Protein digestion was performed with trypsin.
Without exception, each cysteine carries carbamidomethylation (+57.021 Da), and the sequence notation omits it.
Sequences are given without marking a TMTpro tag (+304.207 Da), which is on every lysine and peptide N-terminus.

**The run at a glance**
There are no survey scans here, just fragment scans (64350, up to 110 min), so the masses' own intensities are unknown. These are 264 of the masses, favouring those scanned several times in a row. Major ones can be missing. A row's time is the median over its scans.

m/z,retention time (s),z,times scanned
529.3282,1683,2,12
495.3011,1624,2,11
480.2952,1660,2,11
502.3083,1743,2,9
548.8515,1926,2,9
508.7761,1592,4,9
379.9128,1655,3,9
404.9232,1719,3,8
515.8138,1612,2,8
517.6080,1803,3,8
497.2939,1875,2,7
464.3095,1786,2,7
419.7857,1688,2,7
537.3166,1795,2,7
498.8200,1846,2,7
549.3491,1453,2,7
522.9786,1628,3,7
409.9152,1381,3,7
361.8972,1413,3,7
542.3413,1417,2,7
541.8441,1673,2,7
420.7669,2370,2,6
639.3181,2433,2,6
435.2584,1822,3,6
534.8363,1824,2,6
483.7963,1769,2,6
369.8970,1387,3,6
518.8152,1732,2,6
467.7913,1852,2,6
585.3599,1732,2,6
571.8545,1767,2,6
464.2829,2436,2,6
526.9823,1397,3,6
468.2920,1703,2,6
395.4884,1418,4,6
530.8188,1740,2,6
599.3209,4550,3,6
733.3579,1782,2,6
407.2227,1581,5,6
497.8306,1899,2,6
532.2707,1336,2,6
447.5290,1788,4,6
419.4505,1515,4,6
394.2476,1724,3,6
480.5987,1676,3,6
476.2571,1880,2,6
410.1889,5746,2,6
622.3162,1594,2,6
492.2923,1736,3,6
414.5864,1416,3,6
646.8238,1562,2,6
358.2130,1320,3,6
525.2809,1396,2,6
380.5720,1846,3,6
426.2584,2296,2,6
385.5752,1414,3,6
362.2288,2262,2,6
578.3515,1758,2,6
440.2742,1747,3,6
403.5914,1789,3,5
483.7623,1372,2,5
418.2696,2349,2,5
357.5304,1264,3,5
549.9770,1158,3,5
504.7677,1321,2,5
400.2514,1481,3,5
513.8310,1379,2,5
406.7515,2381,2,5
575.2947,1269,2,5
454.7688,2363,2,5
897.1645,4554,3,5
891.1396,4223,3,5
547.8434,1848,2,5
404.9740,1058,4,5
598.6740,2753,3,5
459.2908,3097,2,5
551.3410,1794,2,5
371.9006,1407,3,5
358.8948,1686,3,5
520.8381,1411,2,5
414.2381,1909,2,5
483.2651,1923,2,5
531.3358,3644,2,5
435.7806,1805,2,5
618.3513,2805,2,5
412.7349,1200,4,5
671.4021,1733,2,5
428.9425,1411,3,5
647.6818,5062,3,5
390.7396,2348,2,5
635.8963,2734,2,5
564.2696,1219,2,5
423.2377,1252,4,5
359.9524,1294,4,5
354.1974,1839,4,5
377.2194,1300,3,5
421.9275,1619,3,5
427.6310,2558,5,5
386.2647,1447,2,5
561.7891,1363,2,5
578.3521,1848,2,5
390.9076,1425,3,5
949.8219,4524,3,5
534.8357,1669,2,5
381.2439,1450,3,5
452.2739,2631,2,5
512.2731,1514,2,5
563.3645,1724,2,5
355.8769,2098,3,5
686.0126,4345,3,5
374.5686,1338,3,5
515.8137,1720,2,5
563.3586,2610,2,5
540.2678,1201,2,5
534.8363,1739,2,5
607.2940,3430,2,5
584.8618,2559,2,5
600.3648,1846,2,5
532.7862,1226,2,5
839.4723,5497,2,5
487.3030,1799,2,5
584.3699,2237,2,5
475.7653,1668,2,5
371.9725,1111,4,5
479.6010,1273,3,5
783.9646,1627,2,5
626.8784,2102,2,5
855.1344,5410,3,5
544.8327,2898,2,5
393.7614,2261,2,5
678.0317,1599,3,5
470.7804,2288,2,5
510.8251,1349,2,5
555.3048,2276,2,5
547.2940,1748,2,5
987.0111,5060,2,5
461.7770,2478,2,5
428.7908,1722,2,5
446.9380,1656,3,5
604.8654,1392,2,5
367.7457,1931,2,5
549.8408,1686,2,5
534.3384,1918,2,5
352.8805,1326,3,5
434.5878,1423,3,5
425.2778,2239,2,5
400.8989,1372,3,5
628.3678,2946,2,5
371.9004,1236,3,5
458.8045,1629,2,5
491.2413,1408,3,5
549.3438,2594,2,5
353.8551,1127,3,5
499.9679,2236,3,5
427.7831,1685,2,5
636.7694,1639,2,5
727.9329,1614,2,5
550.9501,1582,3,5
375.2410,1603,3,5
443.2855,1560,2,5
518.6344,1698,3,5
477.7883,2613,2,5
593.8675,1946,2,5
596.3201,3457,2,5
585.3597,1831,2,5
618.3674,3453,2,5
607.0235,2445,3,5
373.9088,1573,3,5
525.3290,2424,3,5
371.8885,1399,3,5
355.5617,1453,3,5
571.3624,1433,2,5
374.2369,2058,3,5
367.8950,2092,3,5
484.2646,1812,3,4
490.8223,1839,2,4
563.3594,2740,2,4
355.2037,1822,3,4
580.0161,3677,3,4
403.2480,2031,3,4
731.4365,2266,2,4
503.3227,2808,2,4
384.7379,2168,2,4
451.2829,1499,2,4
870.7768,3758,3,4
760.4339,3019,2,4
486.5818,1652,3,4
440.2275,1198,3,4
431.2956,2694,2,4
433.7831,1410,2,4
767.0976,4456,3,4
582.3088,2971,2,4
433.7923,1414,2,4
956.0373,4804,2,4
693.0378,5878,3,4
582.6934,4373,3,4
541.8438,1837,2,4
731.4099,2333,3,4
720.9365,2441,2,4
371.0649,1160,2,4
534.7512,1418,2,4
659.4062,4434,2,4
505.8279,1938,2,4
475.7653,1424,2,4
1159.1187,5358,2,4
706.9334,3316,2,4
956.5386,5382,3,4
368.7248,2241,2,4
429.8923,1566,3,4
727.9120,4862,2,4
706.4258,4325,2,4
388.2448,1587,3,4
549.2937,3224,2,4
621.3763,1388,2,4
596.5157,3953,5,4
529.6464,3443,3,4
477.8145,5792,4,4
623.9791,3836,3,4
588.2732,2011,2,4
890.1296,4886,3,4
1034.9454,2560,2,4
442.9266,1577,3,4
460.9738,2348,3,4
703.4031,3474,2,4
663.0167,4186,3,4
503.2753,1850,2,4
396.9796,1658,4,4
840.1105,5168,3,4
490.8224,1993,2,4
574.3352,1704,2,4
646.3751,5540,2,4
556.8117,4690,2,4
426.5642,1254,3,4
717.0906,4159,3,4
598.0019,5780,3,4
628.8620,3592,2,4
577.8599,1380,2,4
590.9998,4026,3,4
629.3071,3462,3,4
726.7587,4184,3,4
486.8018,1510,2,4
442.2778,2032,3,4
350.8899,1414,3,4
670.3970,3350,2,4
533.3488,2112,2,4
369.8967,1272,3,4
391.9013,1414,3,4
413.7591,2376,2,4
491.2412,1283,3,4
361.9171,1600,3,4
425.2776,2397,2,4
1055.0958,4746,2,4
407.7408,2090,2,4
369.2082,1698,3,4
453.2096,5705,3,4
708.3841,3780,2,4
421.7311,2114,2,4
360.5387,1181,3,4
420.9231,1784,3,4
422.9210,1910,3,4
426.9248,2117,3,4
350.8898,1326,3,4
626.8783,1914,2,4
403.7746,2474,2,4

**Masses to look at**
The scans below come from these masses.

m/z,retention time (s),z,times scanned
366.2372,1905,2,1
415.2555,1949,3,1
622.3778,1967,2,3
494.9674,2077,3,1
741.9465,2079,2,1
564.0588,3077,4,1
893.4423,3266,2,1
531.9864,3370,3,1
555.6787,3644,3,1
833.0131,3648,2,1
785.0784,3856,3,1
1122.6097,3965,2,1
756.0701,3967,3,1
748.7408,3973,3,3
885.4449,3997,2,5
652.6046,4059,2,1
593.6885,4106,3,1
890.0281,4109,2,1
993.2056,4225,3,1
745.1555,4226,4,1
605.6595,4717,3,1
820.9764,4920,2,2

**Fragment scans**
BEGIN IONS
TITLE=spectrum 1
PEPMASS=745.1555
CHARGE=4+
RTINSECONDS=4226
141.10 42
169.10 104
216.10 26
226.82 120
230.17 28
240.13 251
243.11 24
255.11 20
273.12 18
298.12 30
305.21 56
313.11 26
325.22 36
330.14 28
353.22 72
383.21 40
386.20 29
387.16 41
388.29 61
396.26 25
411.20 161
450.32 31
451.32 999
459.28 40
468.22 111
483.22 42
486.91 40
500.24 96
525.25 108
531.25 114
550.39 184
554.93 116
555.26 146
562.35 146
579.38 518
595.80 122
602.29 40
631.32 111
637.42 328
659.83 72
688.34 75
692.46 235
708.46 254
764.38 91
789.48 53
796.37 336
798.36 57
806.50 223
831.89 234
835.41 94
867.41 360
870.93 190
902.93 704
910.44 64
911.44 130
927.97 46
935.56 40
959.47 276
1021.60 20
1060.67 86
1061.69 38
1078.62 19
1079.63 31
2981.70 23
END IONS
Fragment annotation: 141.10 (internal PA-CO) | 169.10 (internal PA) | 216.10 (internal GGT) | 240.13 (internal PAA) | 305.21 (whole tag) | 353.22 (internal AALP) | 451.32 (y1) | 550.39 (y2) | 595.80 (b9++) | 631.32 (b10++) | 637.42 (y3) | 659.83 (b11++) | 688.34 (b12++) | 708.46 (y4) | 796.37 (b14++) | 831.89 (b15++) | 867.41 (b16++) | 902.93 (b17++) | 959.47 (b18++) | 1060.67 (y8)
Peptide matches:
1) GGGRPDM[Oxidation]AQAGGTDAAALPAALASVK 99%

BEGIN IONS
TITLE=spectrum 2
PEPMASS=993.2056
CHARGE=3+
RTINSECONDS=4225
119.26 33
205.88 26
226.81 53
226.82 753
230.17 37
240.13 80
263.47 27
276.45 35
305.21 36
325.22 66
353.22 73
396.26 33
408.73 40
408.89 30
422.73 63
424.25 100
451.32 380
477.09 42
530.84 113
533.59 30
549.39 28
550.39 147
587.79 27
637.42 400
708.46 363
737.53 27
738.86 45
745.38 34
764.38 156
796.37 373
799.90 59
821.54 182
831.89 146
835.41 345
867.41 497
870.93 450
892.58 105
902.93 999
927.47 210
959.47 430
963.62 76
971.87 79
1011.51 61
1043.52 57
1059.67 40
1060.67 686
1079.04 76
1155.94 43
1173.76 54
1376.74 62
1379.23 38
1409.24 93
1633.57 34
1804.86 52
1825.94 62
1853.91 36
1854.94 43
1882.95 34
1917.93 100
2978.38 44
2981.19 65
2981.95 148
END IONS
The same neutral mass as scan 1, at another charge and at about the same time. Shared peaks include scan 1's b16++, b17++, b18++, y1, y2, y3, y4 and y8.
Fragment annotation: 240.13 (internal PAA) | 305.21 (whole tag) | 353.22 (internal AALP) | 422.73 (b6++) | 424.25 (internal PAALA) | 451.32 (y1) | 530.84 (y8++) | 550.39 (y2) | 637.42 (y3) | 708.46 (y4) | 738.86 (b13++) | 796.37 (b14++) | 821.54 (y5) | 831.89 (b15++) | 867.41 (b16++) | 892.58 (y6) | 902.93 (b17++) | 959.47 (b18++) | 963.62 (y7) | 971.87 (precursor-CH4SO+++) | 1043.52 (b20++) | 1060.67 (y8) | 1079.04 (b21++) | 1804.86 (b17) | 1917.93 (b18)
Peptide matches:
1) GGGRPDM[Oxidation]AQAGGTDAAALPAALASVK 99%

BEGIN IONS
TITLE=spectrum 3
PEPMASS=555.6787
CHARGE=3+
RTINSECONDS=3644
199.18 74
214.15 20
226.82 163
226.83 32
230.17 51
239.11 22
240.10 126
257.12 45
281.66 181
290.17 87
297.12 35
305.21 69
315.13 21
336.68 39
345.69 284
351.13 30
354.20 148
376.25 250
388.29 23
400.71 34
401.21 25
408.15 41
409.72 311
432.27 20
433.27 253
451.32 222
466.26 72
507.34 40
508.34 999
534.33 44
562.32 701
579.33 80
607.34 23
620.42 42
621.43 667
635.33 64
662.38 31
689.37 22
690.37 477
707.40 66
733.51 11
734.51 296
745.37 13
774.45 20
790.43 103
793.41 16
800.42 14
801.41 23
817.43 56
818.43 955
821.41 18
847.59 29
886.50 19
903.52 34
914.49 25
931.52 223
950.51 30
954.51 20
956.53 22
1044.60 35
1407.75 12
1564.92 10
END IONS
Fragment annotation: 257.12 (internal QQ) | 297.12 (internal GEQ-H2O) | 305.21 (whole tag) | 315.13 (internal GEQ) | 376.25 (b1) | 433.27 (b2) | 451.32 (y1) | 508.34 (y2) | 534.33 (a3) | 562.32 (b3) | 621.43 (y3) | 662.38 (a4) | 690.37 (b4) | 734.51 (y4) | 790.43 (a5) | 800.42 (b5-H2O) | 801.41 (b5-NH3) | 818.43 (b5) | 847.59 (y5) | 903.52 (a6) | 914.49 (b6-NH3) | 931.52 (b6) | 1044.60 (b7)
Peptide matches:
1) AGEQQIIIGK 99%

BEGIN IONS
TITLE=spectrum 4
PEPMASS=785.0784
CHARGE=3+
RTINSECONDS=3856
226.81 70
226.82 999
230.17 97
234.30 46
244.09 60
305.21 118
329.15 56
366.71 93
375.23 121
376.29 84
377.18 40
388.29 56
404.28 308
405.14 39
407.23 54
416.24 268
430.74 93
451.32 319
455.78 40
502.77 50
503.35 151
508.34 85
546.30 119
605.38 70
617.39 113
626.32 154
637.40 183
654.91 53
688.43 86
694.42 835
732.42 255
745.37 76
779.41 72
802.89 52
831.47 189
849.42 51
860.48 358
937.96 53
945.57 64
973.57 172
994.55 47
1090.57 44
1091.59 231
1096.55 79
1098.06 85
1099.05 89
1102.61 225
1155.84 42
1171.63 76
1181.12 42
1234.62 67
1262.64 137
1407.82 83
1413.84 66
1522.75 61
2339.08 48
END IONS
Fragment annotation: 244.09 (internal DQ) | 305.21 (whole tag) | 329.15 (internal VND) | 376.29 (a1) | 404.28 (b1) | 416.24 (y4++) | 451.32 (y1) | 503.35 (b2) | 546.30 (y6++) | 617.39 (b3) | 626.32 (y7++) | 637.40 (y2) | 694.42 (y3) | 732.42 (b4) | 779.41 (precursor-NH3+++) | 802.89 (y10-NH3++) | 831.47 (y4) | 860.48 (b5) | 945.57 (a6) | 973.57 (b6) | 994.55 (y5) | 1091.59 (y6) | 1102.61 (b7) | 1262.64 (b8) | 1522.75 (b10)
Peptide matches:
1) VVNDQIECPYHGWK 99%

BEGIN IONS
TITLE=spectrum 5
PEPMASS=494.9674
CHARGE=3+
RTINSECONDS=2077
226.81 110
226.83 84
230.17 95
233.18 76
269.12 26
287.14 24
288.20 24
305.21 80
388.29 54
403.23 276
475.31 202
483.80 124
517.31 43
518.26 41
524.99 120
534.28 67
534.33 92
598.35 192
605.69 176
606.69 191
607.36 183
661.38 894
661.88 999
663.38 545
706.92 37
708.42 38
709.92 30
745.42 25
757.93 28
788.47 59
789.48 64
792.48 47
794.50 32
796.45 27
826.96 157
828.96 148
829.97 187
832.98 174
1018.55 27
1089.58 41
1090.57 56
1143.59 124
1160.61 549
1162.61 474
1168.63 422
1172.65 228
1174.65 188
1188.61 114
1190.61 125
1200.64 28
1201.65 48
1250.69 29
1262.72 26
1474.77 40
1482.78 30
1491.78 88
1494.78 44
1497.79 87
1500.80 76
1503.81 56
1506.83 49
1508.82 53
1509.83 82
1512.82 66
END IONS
Fragment annotation: 288.20 (y2) | 305.21 (whole tag) | 475.31 (y5++) | 483.80 (b3++) | 517.31 (y4) | 534.28 (b2) | 534.33 (b4++) | 598.35 (b5++)
Peptide matches:
1) NDKTQLR 90%

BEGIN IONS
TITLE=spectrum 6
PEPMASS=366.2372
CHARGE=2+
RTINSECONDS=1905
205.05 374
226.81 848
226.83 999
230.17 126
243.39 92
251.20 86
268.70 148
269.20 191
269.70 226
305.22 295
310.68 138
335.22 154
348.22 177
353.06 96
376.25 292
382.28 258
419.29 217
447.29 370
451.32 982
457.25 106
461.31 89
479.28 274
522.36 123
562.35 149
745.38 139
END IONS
Fragment annotation: -
Peptide matches: not identified

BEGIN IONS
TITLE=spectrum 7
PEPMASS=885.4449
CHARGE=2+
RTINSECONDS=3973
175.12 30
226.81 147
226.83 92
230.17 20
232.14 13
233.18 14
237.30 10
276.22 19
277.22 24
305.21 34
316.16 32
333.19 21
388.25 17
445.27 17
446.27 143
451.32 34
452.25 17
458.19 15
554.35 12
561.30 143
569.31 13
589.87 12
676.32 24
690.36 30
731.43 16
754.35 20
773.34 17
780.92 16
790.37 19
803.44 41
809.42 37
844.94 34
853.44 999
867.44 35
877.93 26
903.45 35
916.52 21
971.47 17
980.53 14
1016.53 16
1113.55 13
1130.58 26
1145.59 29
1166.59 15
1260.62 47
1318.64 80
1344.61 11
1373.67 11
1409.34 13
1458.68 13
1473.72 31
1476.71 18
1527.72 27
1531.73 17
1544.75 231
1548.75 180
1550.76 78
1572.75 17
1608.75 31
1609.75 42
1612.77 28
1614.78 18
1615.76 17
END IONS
Fragment annotation: 175.12 (y1) | 232.14 (y2) | 305.21 (whole tag) | 316.16 (y3-NH3) | 333.19 (y3) | 445.27 (b2-CH4SO) | 446.27 (y4) | 452.25 (b1) | 458.19 (internal INDD) | 561.30 (y5) | 676.32 (y6) | 690.36 (b4-CH4SO) | 754.35 (b4) | 773.34 (y7-NH3) | 790.37 (y7) | 803.44 (b5-CH4SO) | 853.44 (precursor-CH4SO++) | 867.44 (b5) | 903.45 (y8) | 916.52 (b6-CH4SO) | 1016.53 (y9) | 1113.55 (y10-NH3) | 1130.58 (y10) | 1145.59 (b8-CH4SO) | 1260.62 (b9-CH4SO) | 1318.64 (y12)
Peptide matches:
1) M[Oxidation]GMNIINDDITGR 99%

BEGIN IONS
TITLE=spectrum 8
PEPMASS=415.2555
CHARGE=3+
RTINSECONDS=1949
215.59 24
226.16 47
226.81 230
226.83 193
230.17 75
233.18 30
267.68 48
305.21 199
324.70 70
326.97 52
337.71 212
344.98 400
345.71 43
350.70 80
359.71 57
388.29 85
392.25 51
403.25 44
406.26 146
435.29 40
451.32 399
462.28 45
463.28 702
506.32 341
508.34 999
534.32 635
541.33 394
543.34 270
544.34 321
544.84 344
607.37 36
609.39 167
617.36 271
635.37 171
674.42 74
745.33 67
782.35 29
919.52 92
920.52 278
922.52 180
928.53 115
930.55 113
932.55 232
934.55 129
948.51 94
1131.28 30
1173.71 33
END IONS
Fragment annotation: 226.16 (y1++) | 305.21 (whole tag) | 406.26 (b1) | 435.29 (a2) | 451.32 (y1) | 463.28 (b2) | 506.32 (a3) | 508.34 (y2) | 534.32 (b3) | 607.37 (a4) | 609.39 (y3) | 617.36 (b4-H2O) | 635.37 (b4)
Peptide matches:
1) TGATTGK 98%

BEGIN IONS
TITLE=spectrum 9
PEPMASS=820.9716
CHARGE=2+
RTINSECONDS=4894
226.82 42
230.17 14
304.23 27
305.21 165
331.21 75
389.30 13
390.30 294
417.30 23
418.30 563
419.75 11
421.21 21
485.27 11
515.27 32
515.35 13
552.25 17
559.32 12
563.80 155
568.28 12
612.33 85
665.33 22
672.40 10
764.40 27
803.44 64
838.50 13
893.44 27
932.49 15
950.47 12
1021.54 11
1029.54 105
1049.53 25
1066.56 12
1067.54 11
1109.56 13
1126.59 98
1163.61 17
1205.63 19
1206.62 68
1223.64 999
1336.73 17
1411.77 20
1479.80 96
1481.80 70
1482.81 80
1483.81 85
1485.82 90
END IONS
Fragment annotation: 305.21 (whole tag) | 331.21 (y3) | 390.30 (a1) | 418.30 (b1) | 421.21 (internal PPPE) | 515.27 (y9++) | 515.35 (b2) | 552.25 (internal PPPEM) | 559.32 (y5) | 563.80 (y10++) | 568.28 (internal PPEML) | 612.33 (y11++) | 665.33 (internal PPPEML) | 672.40 (y6) | 803.44 (y7) | 838.50 (b5) | 932.49 (y8) | 1029.54 (y9) | 1109.56 (y10-NH3) | 1126.59 (y10) | 1205.63 (y11-H2O) | 1206.62 (y11-NH3) | 1223.64 (y11)
Peptide matches:
1) IPPPEMLVEGVR 99%

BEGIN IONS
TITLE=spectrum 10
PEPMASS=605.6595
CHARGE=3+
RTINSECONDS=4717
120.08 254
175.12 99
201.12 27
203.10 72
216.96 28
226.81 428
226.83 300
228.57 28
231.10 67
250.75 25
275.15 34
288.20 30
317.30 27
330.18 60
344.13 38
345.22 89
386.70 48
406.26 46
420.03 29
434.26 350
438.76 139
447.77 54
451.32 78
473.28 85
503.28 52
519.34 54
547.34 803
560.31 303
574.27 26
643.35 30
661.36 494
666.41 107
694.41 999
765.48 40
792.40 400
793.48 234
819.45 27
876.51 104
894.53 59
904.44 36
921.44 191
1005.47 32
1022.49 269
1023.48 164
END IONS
Fragment annotation: 120.08 (imm F) | 175.12 (y1) | 201.12 (internal VT) | 203.10 (internal TE-CO) | 231.10 (internal TE) | 288.20 (y2) | 345.22 (y3) | 406.26 (a1) | 434.26 (b1) | 473.28 (y4) | 519.34 (a2) | 547.34 (b2) | 560.31 (y5) | 643.35 (y6-H2O) | 661.36 (y6) | 666.41 (a3) | 694.41 (b3) | 765.48 (a4) | 792.40 (y7) | 793.48 (b4) | 876.51 (b5-H2O) | 894.53 (b5) | 921.44 (y8) | 1005.47 (y9-NH3) | 1022.49 (y9)
Peptide matches:
1) EIFVTEMTSQGLR 99%

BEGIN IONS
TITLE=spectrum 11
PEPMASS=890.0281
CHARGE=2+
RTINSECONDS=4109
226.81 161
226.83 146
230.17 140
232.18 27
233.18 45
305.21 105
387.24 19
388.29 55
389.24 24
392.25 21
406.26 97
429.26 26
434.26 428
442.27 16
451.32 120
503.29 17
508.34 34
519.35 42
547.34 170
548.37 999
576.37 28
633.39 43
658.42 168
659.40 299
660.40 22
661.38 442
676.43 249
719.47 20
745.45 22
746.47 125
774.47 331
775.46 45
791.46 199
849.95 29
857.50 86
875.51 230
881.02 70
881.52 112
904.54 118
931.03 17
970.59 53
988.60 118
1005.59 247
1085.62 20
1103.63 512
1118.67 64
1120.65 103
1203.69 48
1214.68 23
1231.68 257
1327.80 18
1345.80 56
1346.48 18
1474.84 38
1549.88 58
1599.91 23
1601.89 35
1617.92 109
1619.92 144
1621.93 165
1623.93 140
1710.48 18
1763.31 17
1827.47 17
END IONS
Fragment annotation: 305.21 (whole tag) | 406.26 (a1) | 434.26 (b1) | 442.27 (internal INIT) | 451.32 (y1) | 519.35 (a2) | 547.34 (b2) | 548.37 (y2) | 633.39 (a3) | 658.42 (y3-H2O) | 659.40 (y3-NH3) | 661.38 (b3) | 676.43 (y3) | 746.47 (a4) | 774.47 (b4) | 791.46 (y4) | 857.50 (b5-H2O) | 875.51 (b5) | 881.02 (precursor-H2O++) | 881.52 (precursor-NH3++) | 904.54 (y5) | 970.59 (b6-H2O) | 988.60 (b6) | 1005.59 (y6) | 1085.62 (b7-H2O) | 1103.63 (b7) | 1118.67 (y7) | 1203.69 (a8) | 1231.68 (b8) | 1327.80 (y9-H2O) | 1345.80 (y9)
Peptide matches:
1) EINITLDQPK 99%

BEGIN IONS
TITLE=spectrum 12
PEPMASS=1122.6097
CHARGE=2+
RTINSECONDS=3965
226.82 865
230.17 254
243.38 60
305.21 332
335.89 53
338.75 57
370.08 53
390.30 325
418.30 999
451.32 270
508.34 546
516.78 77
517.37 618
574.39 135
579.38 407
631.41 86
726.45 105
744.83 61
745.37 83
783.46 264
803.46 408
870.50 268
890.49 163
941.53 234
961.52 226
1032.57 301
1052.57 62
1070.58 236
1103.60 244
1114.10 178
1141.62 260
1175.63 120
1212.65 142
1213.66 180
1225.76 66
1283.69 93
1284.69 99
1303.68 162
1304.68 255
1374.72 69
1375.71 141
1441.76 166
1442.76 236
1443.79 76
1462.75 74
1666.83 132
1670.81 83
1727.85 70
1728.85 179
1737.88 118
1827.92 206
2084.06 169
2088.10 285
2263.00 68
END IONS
Fragment annotation: 305.21 (whole tag) | 390.30 (a1) | 418.30 (b1) | 451.32 (y1) | 508.34 (y2) | 517.37 (b2) | 574.39 (b3) | 579.38 (y3) | 631.41 (b4) | 726.45 (y4) | 783.46 (y5) | 803.46 (b6) | 870.50 (y6) | 890.49 (b7) | 941.53 (y7) | 961.52 (b8) | 1032.57 (b9) | 1052.57 (y8-H2O) | 1070.58 (y8) | 1103.60 (b10) | 1114.10 (precursor-NH3++) | 1141.62 (y9) | 1212.65 (y10) | 1213.66 (y10 isotope) | 1283.69 (y11) | 1284.69 (y11 isotope) | 1303.68 (b12) | 1304.68 (b12 isotope) | 1374.72 (b13) | 1441.76 (y13) | 1442.76 (y13 isotope) | 1727.85 (y17)
Peptide matches:
1) IVGGGDSAAAAEASGFAGK 99%

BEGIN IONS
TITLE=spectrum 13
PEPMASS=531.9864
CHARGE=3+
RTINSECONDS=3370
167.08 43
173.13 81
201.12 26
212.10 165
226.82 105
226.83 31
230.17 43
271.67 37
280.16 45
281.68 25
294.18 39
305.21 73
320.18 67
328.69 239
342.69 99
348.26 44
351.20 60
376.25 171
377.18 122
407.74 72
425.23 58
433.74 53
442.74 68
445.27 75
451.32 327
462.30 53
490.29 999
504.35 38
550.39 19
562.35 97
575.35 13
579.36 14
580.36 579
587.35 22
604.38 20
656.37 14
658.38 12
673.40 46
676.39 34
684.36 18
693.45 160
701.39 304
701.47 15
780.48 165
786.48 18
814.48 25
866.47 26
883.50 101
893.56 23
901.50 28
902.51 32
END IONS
Fragment annotation: 173.13 (internal LS-CO) | 201.12 (internal LS) | 212.10 (internal NP) | 281.68 (y2-H2O++) | 305.21 (whole tag) | 348.26 (a1) | 376.25 (b1) | 451.32 (y1) | 462.30 (a2) | 490.29 (b2) | 562.35 (y2-H2O) | 580.36 (y2) | 587.35 (b3) | 673.40 (a4) | 684.36 (b4-NH3) | 693.45 (y3) | 701.39 (b4) | 780.48 (y4) | 786.48 (a5) | 814.48 (b5) | 883.50 (b6-H2O) | 893.56 (y5) | 901.50 (b6) | 902.51 (b6 isotope)
Peptide matches:
1) ANPNLSIEK 99%

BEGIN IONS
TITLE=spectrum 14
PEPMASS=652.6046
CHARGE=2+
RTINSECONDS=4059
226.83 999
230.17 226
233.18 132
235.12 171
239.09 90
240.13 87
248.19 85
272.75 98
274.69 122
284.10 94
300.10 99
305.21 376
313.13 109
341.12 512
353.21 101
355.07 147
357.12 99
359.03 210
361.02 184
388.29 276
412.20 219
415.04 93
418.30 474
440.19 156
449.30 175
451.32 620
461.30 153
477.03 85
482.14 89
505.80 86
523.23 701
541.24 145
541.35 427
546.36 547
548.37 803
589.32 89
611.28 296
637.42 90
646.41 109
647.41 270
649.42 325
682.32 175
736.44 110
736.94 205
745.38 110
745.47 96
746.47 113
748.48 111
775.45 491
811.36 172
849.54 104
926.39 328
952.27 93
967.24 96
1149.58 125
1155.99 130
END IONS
Fragment annotation: -
Peptide matches: not identified

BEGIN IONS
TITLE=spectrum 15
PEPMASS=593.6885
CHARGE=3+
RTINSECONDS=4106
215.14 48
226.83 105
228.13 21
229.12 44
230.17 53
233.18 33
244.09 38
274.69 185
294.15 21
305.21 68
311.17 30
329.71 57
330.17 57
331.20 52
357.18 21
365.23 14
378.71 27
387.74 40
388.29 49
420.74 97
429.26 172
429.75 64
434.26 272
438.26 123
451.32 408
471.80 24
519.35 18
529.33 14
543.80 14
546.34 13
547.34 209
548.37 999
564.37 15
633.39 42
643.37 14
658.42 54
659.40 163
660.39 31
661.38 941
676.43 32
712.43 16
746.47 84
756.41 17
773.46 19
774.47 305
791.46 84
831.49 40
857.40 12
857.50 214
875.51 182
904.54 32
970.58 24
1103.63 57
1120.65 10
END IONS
Same neutral mass as scan 11, in a different charge state and at about the same time. Shared peaks include scan 11's b4, b5, b7, y1, y2, y3, y4 and y5.
Fragment annotation: 215.14 (internal IT) | 228.13 (internal IN) | 229.12 (internal LD) | 244.09 (internal DQ) | 274.69 (y2++) | 305.21 (whole tag) | 330.17 (internal TLD) | 357.18 (internal LDQ) | 434.26 (b1) | 451.32 (y1) | 519.35 (a2) | 529.33 (b2-H2O) | 547.34 (b2) | 548.37 (y2) | 633.39 (a3) | 643.37 (b3-H2O) | 658.42 (y3-H2O) | 659.40 (y3-NH3) | 661.38 (b3) | 676.43 (y3) | 746.47 (a4) | 774.47 (b4) | 791.46 (y4) | 857.50 (b5-H2O) | 875.51 (b5) | 904.54 (y5) | 970.58 (b6-H2O) | 1103.63 (b7)
Peptide matches:
1) EINITLDQPK 99%

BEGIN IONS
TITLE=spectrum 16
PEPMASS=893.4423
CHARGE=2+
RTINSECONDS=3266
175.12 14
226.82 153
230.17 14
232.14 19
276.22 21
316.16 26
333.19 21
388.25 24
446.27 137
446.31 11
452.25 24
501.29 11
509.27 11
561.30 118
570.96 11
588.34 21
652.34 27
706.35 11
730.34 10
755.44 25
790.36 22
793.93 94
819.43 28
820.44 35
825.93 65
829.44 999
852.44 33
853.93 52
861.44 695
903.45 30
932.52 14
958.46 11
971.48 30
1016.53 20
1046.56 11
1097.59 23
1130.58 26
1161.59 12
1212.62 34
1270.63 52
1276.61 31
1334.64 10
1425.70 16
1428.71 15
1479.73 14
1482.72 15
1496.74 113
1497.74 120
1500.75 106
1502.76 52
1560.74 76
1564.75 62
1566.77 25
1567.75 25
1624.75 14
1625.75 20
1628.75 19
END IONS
Against scan 7, the neutral mass is about 15.99 Da heavier. Recurring here: that scan's y2, y3, y4, y5, y7, y8, y9 and y10. Shifted by that mass: that scan's y12 to 1334.64.
Fragment annotation: 175.12 (y1) | 232.14 (y2) | 316.16 (y3-NH3) | 333.19 (y3) | 446.27 (y4) | 452.25 (b1) | 509.27 (b2) | 561.30 (y5) | 706.35 (b4-CH4SO) | 790.36 (y7) | 819.43 (b5-CH4SO) | 861.44 (precursor-CH4SO++) | 903.45 (y8) | 932.52 (b6-CH4SO) | 1016.53 (y9) | 1046.56 (b7-CH4SO) | 1130.58 (y10) | 1161.59 (b8-CH4SO) | 1270.63 (y12-CH4SO) | 1276.61 (b9-CH4SO) | 1334.64 (y12)
Peptide matches:
1) M[Oxidation]GM[Oxidation]NIINDDITGR 90%

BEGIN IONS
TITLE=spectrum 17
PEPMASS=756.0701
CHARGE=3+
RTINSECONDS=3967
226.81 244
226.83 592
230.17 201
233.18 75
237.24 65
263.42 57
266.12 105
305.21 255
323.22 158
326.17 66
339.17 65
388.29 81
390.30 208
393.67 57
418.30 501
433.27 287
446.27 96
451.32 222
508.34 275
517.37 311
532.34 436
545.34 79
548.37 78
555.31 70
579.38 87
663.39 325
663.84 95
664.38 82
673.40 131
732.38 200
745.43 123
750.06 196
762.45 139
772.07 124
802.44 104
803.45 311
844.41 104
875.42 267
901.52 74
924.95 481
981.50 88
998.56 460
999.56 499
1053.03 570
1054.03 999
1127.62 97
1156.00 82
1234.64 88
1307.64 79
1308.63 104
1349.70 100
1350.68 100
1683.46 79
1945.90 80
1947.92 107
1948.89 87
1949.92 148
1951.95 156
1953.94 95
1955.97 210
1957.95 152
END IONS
Fragment annotation: 305.21 (whole tag) | 390.30 (a1) | 418.30 (b1) | 451.32 (y1) | 508.34 (y2) | 517.37 (b2) | 579.38 (y3) | 732.38 (y13++) | 750.06 (precursor-H2O+++) | 803.45 (b6) | 875.42 (y17++) | 924.95 (y18++) | 1234.64 (y10) | 1307.64 (b12-H2O)
Peptide matches:
1) IVGGGDSAAAAEASGFAGK and a sodium ion in place of a proton (+21.982 Da), position not fixed by the fragments 40%
2) something else 60%

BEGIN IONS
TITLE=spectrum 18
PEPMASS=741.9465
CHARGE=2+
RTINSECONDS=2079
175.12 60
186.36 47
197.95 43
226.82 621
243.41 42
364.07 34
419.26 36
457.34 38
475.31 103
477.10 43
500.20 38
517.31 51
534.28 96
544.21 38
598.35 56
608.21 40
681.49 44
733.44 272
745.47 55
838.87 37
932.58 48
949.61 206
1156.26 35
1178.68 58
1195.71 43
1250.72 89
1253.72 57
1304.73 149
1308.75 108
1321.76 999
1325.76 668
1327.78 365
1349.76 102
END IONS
Same neutral mass as scan 5, at another charge and at about the same time. Recurring here: scan 5's b2, b5++, y4 and y5++.
Fragment annotation: 175.12 (y1) | 419.26 (b1) | 475.31 (y5++) | 517.31 (y4) | 534.28 (b2) | 598.35 (b5++) | 733.44 (precursor-NH3++) | 932.58 (y5-NH3) | 949.61 (y5) | 1178.68 (b5-NH3) | 1195.71 (b5)
Peptide matches:
1) NDKTQLR 98%

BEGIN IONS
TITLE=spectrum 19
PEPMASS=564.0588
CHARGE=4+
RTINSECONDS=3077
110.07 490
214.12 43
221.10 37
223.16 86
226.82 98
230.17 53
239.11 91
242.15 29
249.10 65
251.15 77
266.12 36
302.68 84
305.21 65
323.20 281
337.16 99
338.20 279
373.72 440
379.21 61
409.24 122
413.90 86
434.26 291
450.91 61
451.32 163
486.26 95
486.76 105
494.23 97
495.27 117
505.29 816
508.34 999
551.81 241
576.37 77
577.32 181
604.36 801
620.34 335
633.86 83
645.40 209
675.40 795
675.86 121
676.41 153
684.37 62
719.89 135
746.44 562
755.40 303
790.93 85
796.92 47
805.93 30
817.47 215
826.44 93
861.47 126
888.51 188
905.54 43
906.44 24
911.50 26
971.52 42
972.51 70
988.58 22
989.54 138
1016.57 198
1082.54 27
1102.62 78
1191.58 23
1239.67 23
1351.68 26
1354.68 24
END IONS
Fragment annotation: 110.07 (imm H) | 305.21 (whole tag) | 323.20 (y3++) | 451.32 (y1) | 508.34 (y2) | 645.40 (y3) | 971.52 (b7-H2O) | 989.54 (b7) | 1102.62 (b8)
Peptide matches:
1) VAISPGCLN[Deamidated]ELM[Oxidation]HGK with an M+2 precursor 35%
2) something else 65%

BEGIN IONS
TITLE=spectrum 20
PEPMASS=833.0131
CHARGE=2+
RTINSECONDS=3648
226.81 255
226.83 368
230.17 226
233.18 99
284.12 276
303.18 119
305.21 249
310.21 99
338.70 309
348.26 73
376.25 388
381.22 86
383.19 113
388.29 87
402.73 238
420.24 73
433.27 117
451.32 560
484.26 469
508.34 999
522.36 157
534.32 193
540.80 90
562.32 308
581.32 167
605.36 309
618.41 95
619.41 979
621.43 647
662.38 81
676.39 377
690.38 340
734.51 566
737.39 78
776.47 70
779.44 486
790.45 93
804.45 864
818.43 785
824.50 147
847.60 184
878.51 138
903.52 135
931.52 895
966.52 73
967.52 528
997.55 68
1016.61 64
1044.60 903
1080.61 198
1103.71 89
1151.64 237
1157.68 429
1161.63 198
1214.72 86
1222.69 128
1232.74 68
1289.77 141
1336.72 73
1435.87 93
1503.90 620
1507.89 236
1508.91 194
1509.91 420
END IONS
Same neutral mass as scan 3, in a different charge state and at about the same time. Shared peaks include scan 3's b5, b6, b7, y1, y2, y3, y4 and y5.
Fragment annotation: 305.21 (whole tag) | 348.26 (a1) | 376.25 (b1) | 433.27 (b2) | 451.32 (y1) | 508.34 (y2) | 534.32 (a3) | 562.32 (b3) | 621.43 (y3) | 662.38 (a4) | 690.38 (b4) | 734.51 (y4) | 818.43 (b5) | 824.50 (precursor-NH3++) | 847.60 (y5) | 903.52 (a6) | 931.52 (b6) | 1016.61 (a7) | 1044.60 (b7) | 1103.71 (y7) | 1157.68 (b8) | 1214.72 (b9) | 1232.74 (y8) | 1289.77 (y9)
Peptide matches:
1) AGEQQIIIGK 99%
Probable co-eluting peptide: TQAAQYIAANPGEVCPAK (3+, m/z 833.12): 522.36 (y2) | 605.36 (b3) | 619.41 (y3) | 676.39 (b4) | 779.44 (y4) | 804.45 (b5) | 878.51 (y5) | 967.52 (b6) | 1151.64 (b8) | 1161.63 (y8) | 1336.72 (b10)

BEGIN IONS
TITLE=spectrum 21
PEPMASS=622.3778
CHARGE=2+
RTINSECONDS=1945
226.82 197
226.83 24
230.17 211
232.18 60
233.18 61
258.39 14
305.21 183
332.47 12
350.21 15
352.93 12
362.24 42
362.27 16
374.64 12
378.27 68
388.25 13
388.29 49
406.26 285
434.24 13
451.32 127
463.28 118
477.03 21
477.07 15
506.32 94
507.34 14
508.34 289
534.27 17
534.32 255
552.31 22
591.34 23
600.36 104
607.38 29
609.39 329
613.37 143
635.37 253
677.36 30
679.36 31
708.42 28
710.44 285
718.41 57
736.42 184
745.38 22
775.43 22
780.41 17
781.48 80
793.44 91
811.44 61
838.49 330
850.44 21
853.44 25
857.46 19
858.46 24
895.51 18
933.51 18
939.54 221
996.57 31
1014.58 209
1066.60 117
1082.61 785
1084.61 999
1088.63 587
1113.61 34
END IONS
The same neutral mass as scan 8, in a different charge state and at about the same time. Shared peaks include that scan's b1, b2, b3, b4, y1, y2 and y3.
Fragment annotation: 305.21 (whole tag) | 378.27 (a1) | 406.26 (b1) | 451.32 (y1) | 463.28 (b2) | 506.32 (a3) | 508.34 (y2) | 534.32 (b3) | 607.38 (a4) | 609.39 (y3) | 613.37 (precursor-H2O++) | 635.37 (b4) | 708.42 (a5) | 710.44 (y4) | 718.41 (b5-H2O) | 736.42 (b5) | 775.43 (b6-H2O) | 781.48 (y5) | 793.44 (b6) | 838.49 (y6)
Peptide matches:
1) TGATTGK 99%

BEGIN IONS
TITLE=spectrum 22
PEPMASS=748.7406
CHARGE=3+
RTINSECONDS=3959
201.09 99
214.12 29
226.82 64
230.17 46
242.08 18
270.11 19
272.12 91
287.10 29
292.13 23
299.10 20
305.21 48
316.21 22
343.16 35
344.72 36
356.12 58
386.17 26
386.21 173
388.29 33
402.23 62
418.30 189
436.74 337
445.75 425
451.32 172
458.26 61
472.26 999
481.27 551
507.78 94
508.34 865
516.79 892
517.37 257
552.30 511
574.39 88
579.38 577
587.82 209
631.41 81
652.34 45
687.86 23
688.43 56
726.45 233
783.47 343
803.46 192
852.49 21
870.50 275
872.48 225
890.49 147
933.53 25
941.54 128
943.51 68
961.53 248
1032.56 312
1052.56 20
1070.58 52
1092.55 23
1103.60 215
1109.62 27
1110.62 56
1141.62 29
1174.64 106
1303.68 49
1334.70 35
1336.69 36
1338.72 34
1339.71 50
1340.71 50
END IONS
The same neutral mass as scan 12, in a different charge state and at about the same time. Shared peaks include that scan's y2, y3, y4, y5, y6, y7, y8 and y9.
Fragment annotation: 201.09 (internal AE) | 214.12 (internal VGG) | 272.12 (internal AAE) | 287.10 (internal GGGD) | 292.13 (internal SGF) | 305.21 (whole tag) | 343.16 (internal AAAE) | 418.30 (b1) | 451.32 (y1) | 508.34 (y2) | 517.37 (b2) | 574.39 (b3) | 579.38 (y3) | 631.41 (b4) | 688.43 (b5) | 726.45 (y4) | 783.47 (y5) | 803.46 (b6) | 852.49 (y6-H2O) | 870.50 (y6) | 872.48 (b7-H2O) | 890.49 (b7) | 933.53 (a8) | 941.54 (y7) | 943.51 (b8-H2O) | 961.53 (b8) | 1032.56 (b9) | 1052.56 (y8-H2O) | 1070.58 (y8) | 1103.60 (b10) | 1141.62 (y9) | 1174.64 (b11) | 1303.68 (b12)
Peptide matches:
1) IVGGGDSAAAAEASGFAGK 99%

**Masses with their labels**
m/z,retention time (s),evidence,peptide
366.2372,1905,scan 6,unlabelled
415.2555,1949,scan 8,TGATTGK
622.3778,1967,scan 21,TGATTGK
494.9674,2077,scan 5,NDKTQLR
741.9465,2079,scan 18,NDKTQLR
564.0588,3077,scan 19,VAISPGCLN[Deamidated]ELM[Oxidation]HGK with an M+2 precursor (only a guess)
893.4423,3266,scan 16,M[Oxidation]GM[Oxidation]NIINDDITGR
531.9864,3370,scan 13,ANPNLSIEK
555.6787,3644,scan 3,AGEQQIIIGK
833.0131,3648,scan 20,AGEQQIIIGK
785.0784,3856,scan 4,VVNDQIECPYHGWK
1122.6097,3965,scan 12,IVGGGDSAAAAEASGFAGK
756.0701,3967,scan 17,IVGGGDSAAAAEASGFAGK with a sodium ion in place of a proton (+21.982 Da); the site is not settled (only a guess)
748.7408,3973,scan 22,IVGGGDSAAAAEASGFAGK
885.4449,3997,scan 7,M[Oxidation]GMNIINDDITGR
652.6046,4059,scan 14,unlabelled
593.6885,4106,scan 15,EINITLDQPK
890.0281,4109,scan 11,EINITLDQPK
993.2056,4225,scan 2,GGGRPDM[Oxidation]AQAGGTDAAALPAALASVK
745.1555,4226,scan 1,GGGRPDM[Oxidation]AQAGGTDAAALPAALASVK
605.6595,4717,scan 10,EIFVTEMTSQGLR
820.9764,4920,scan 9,IPPPEMLVEGVR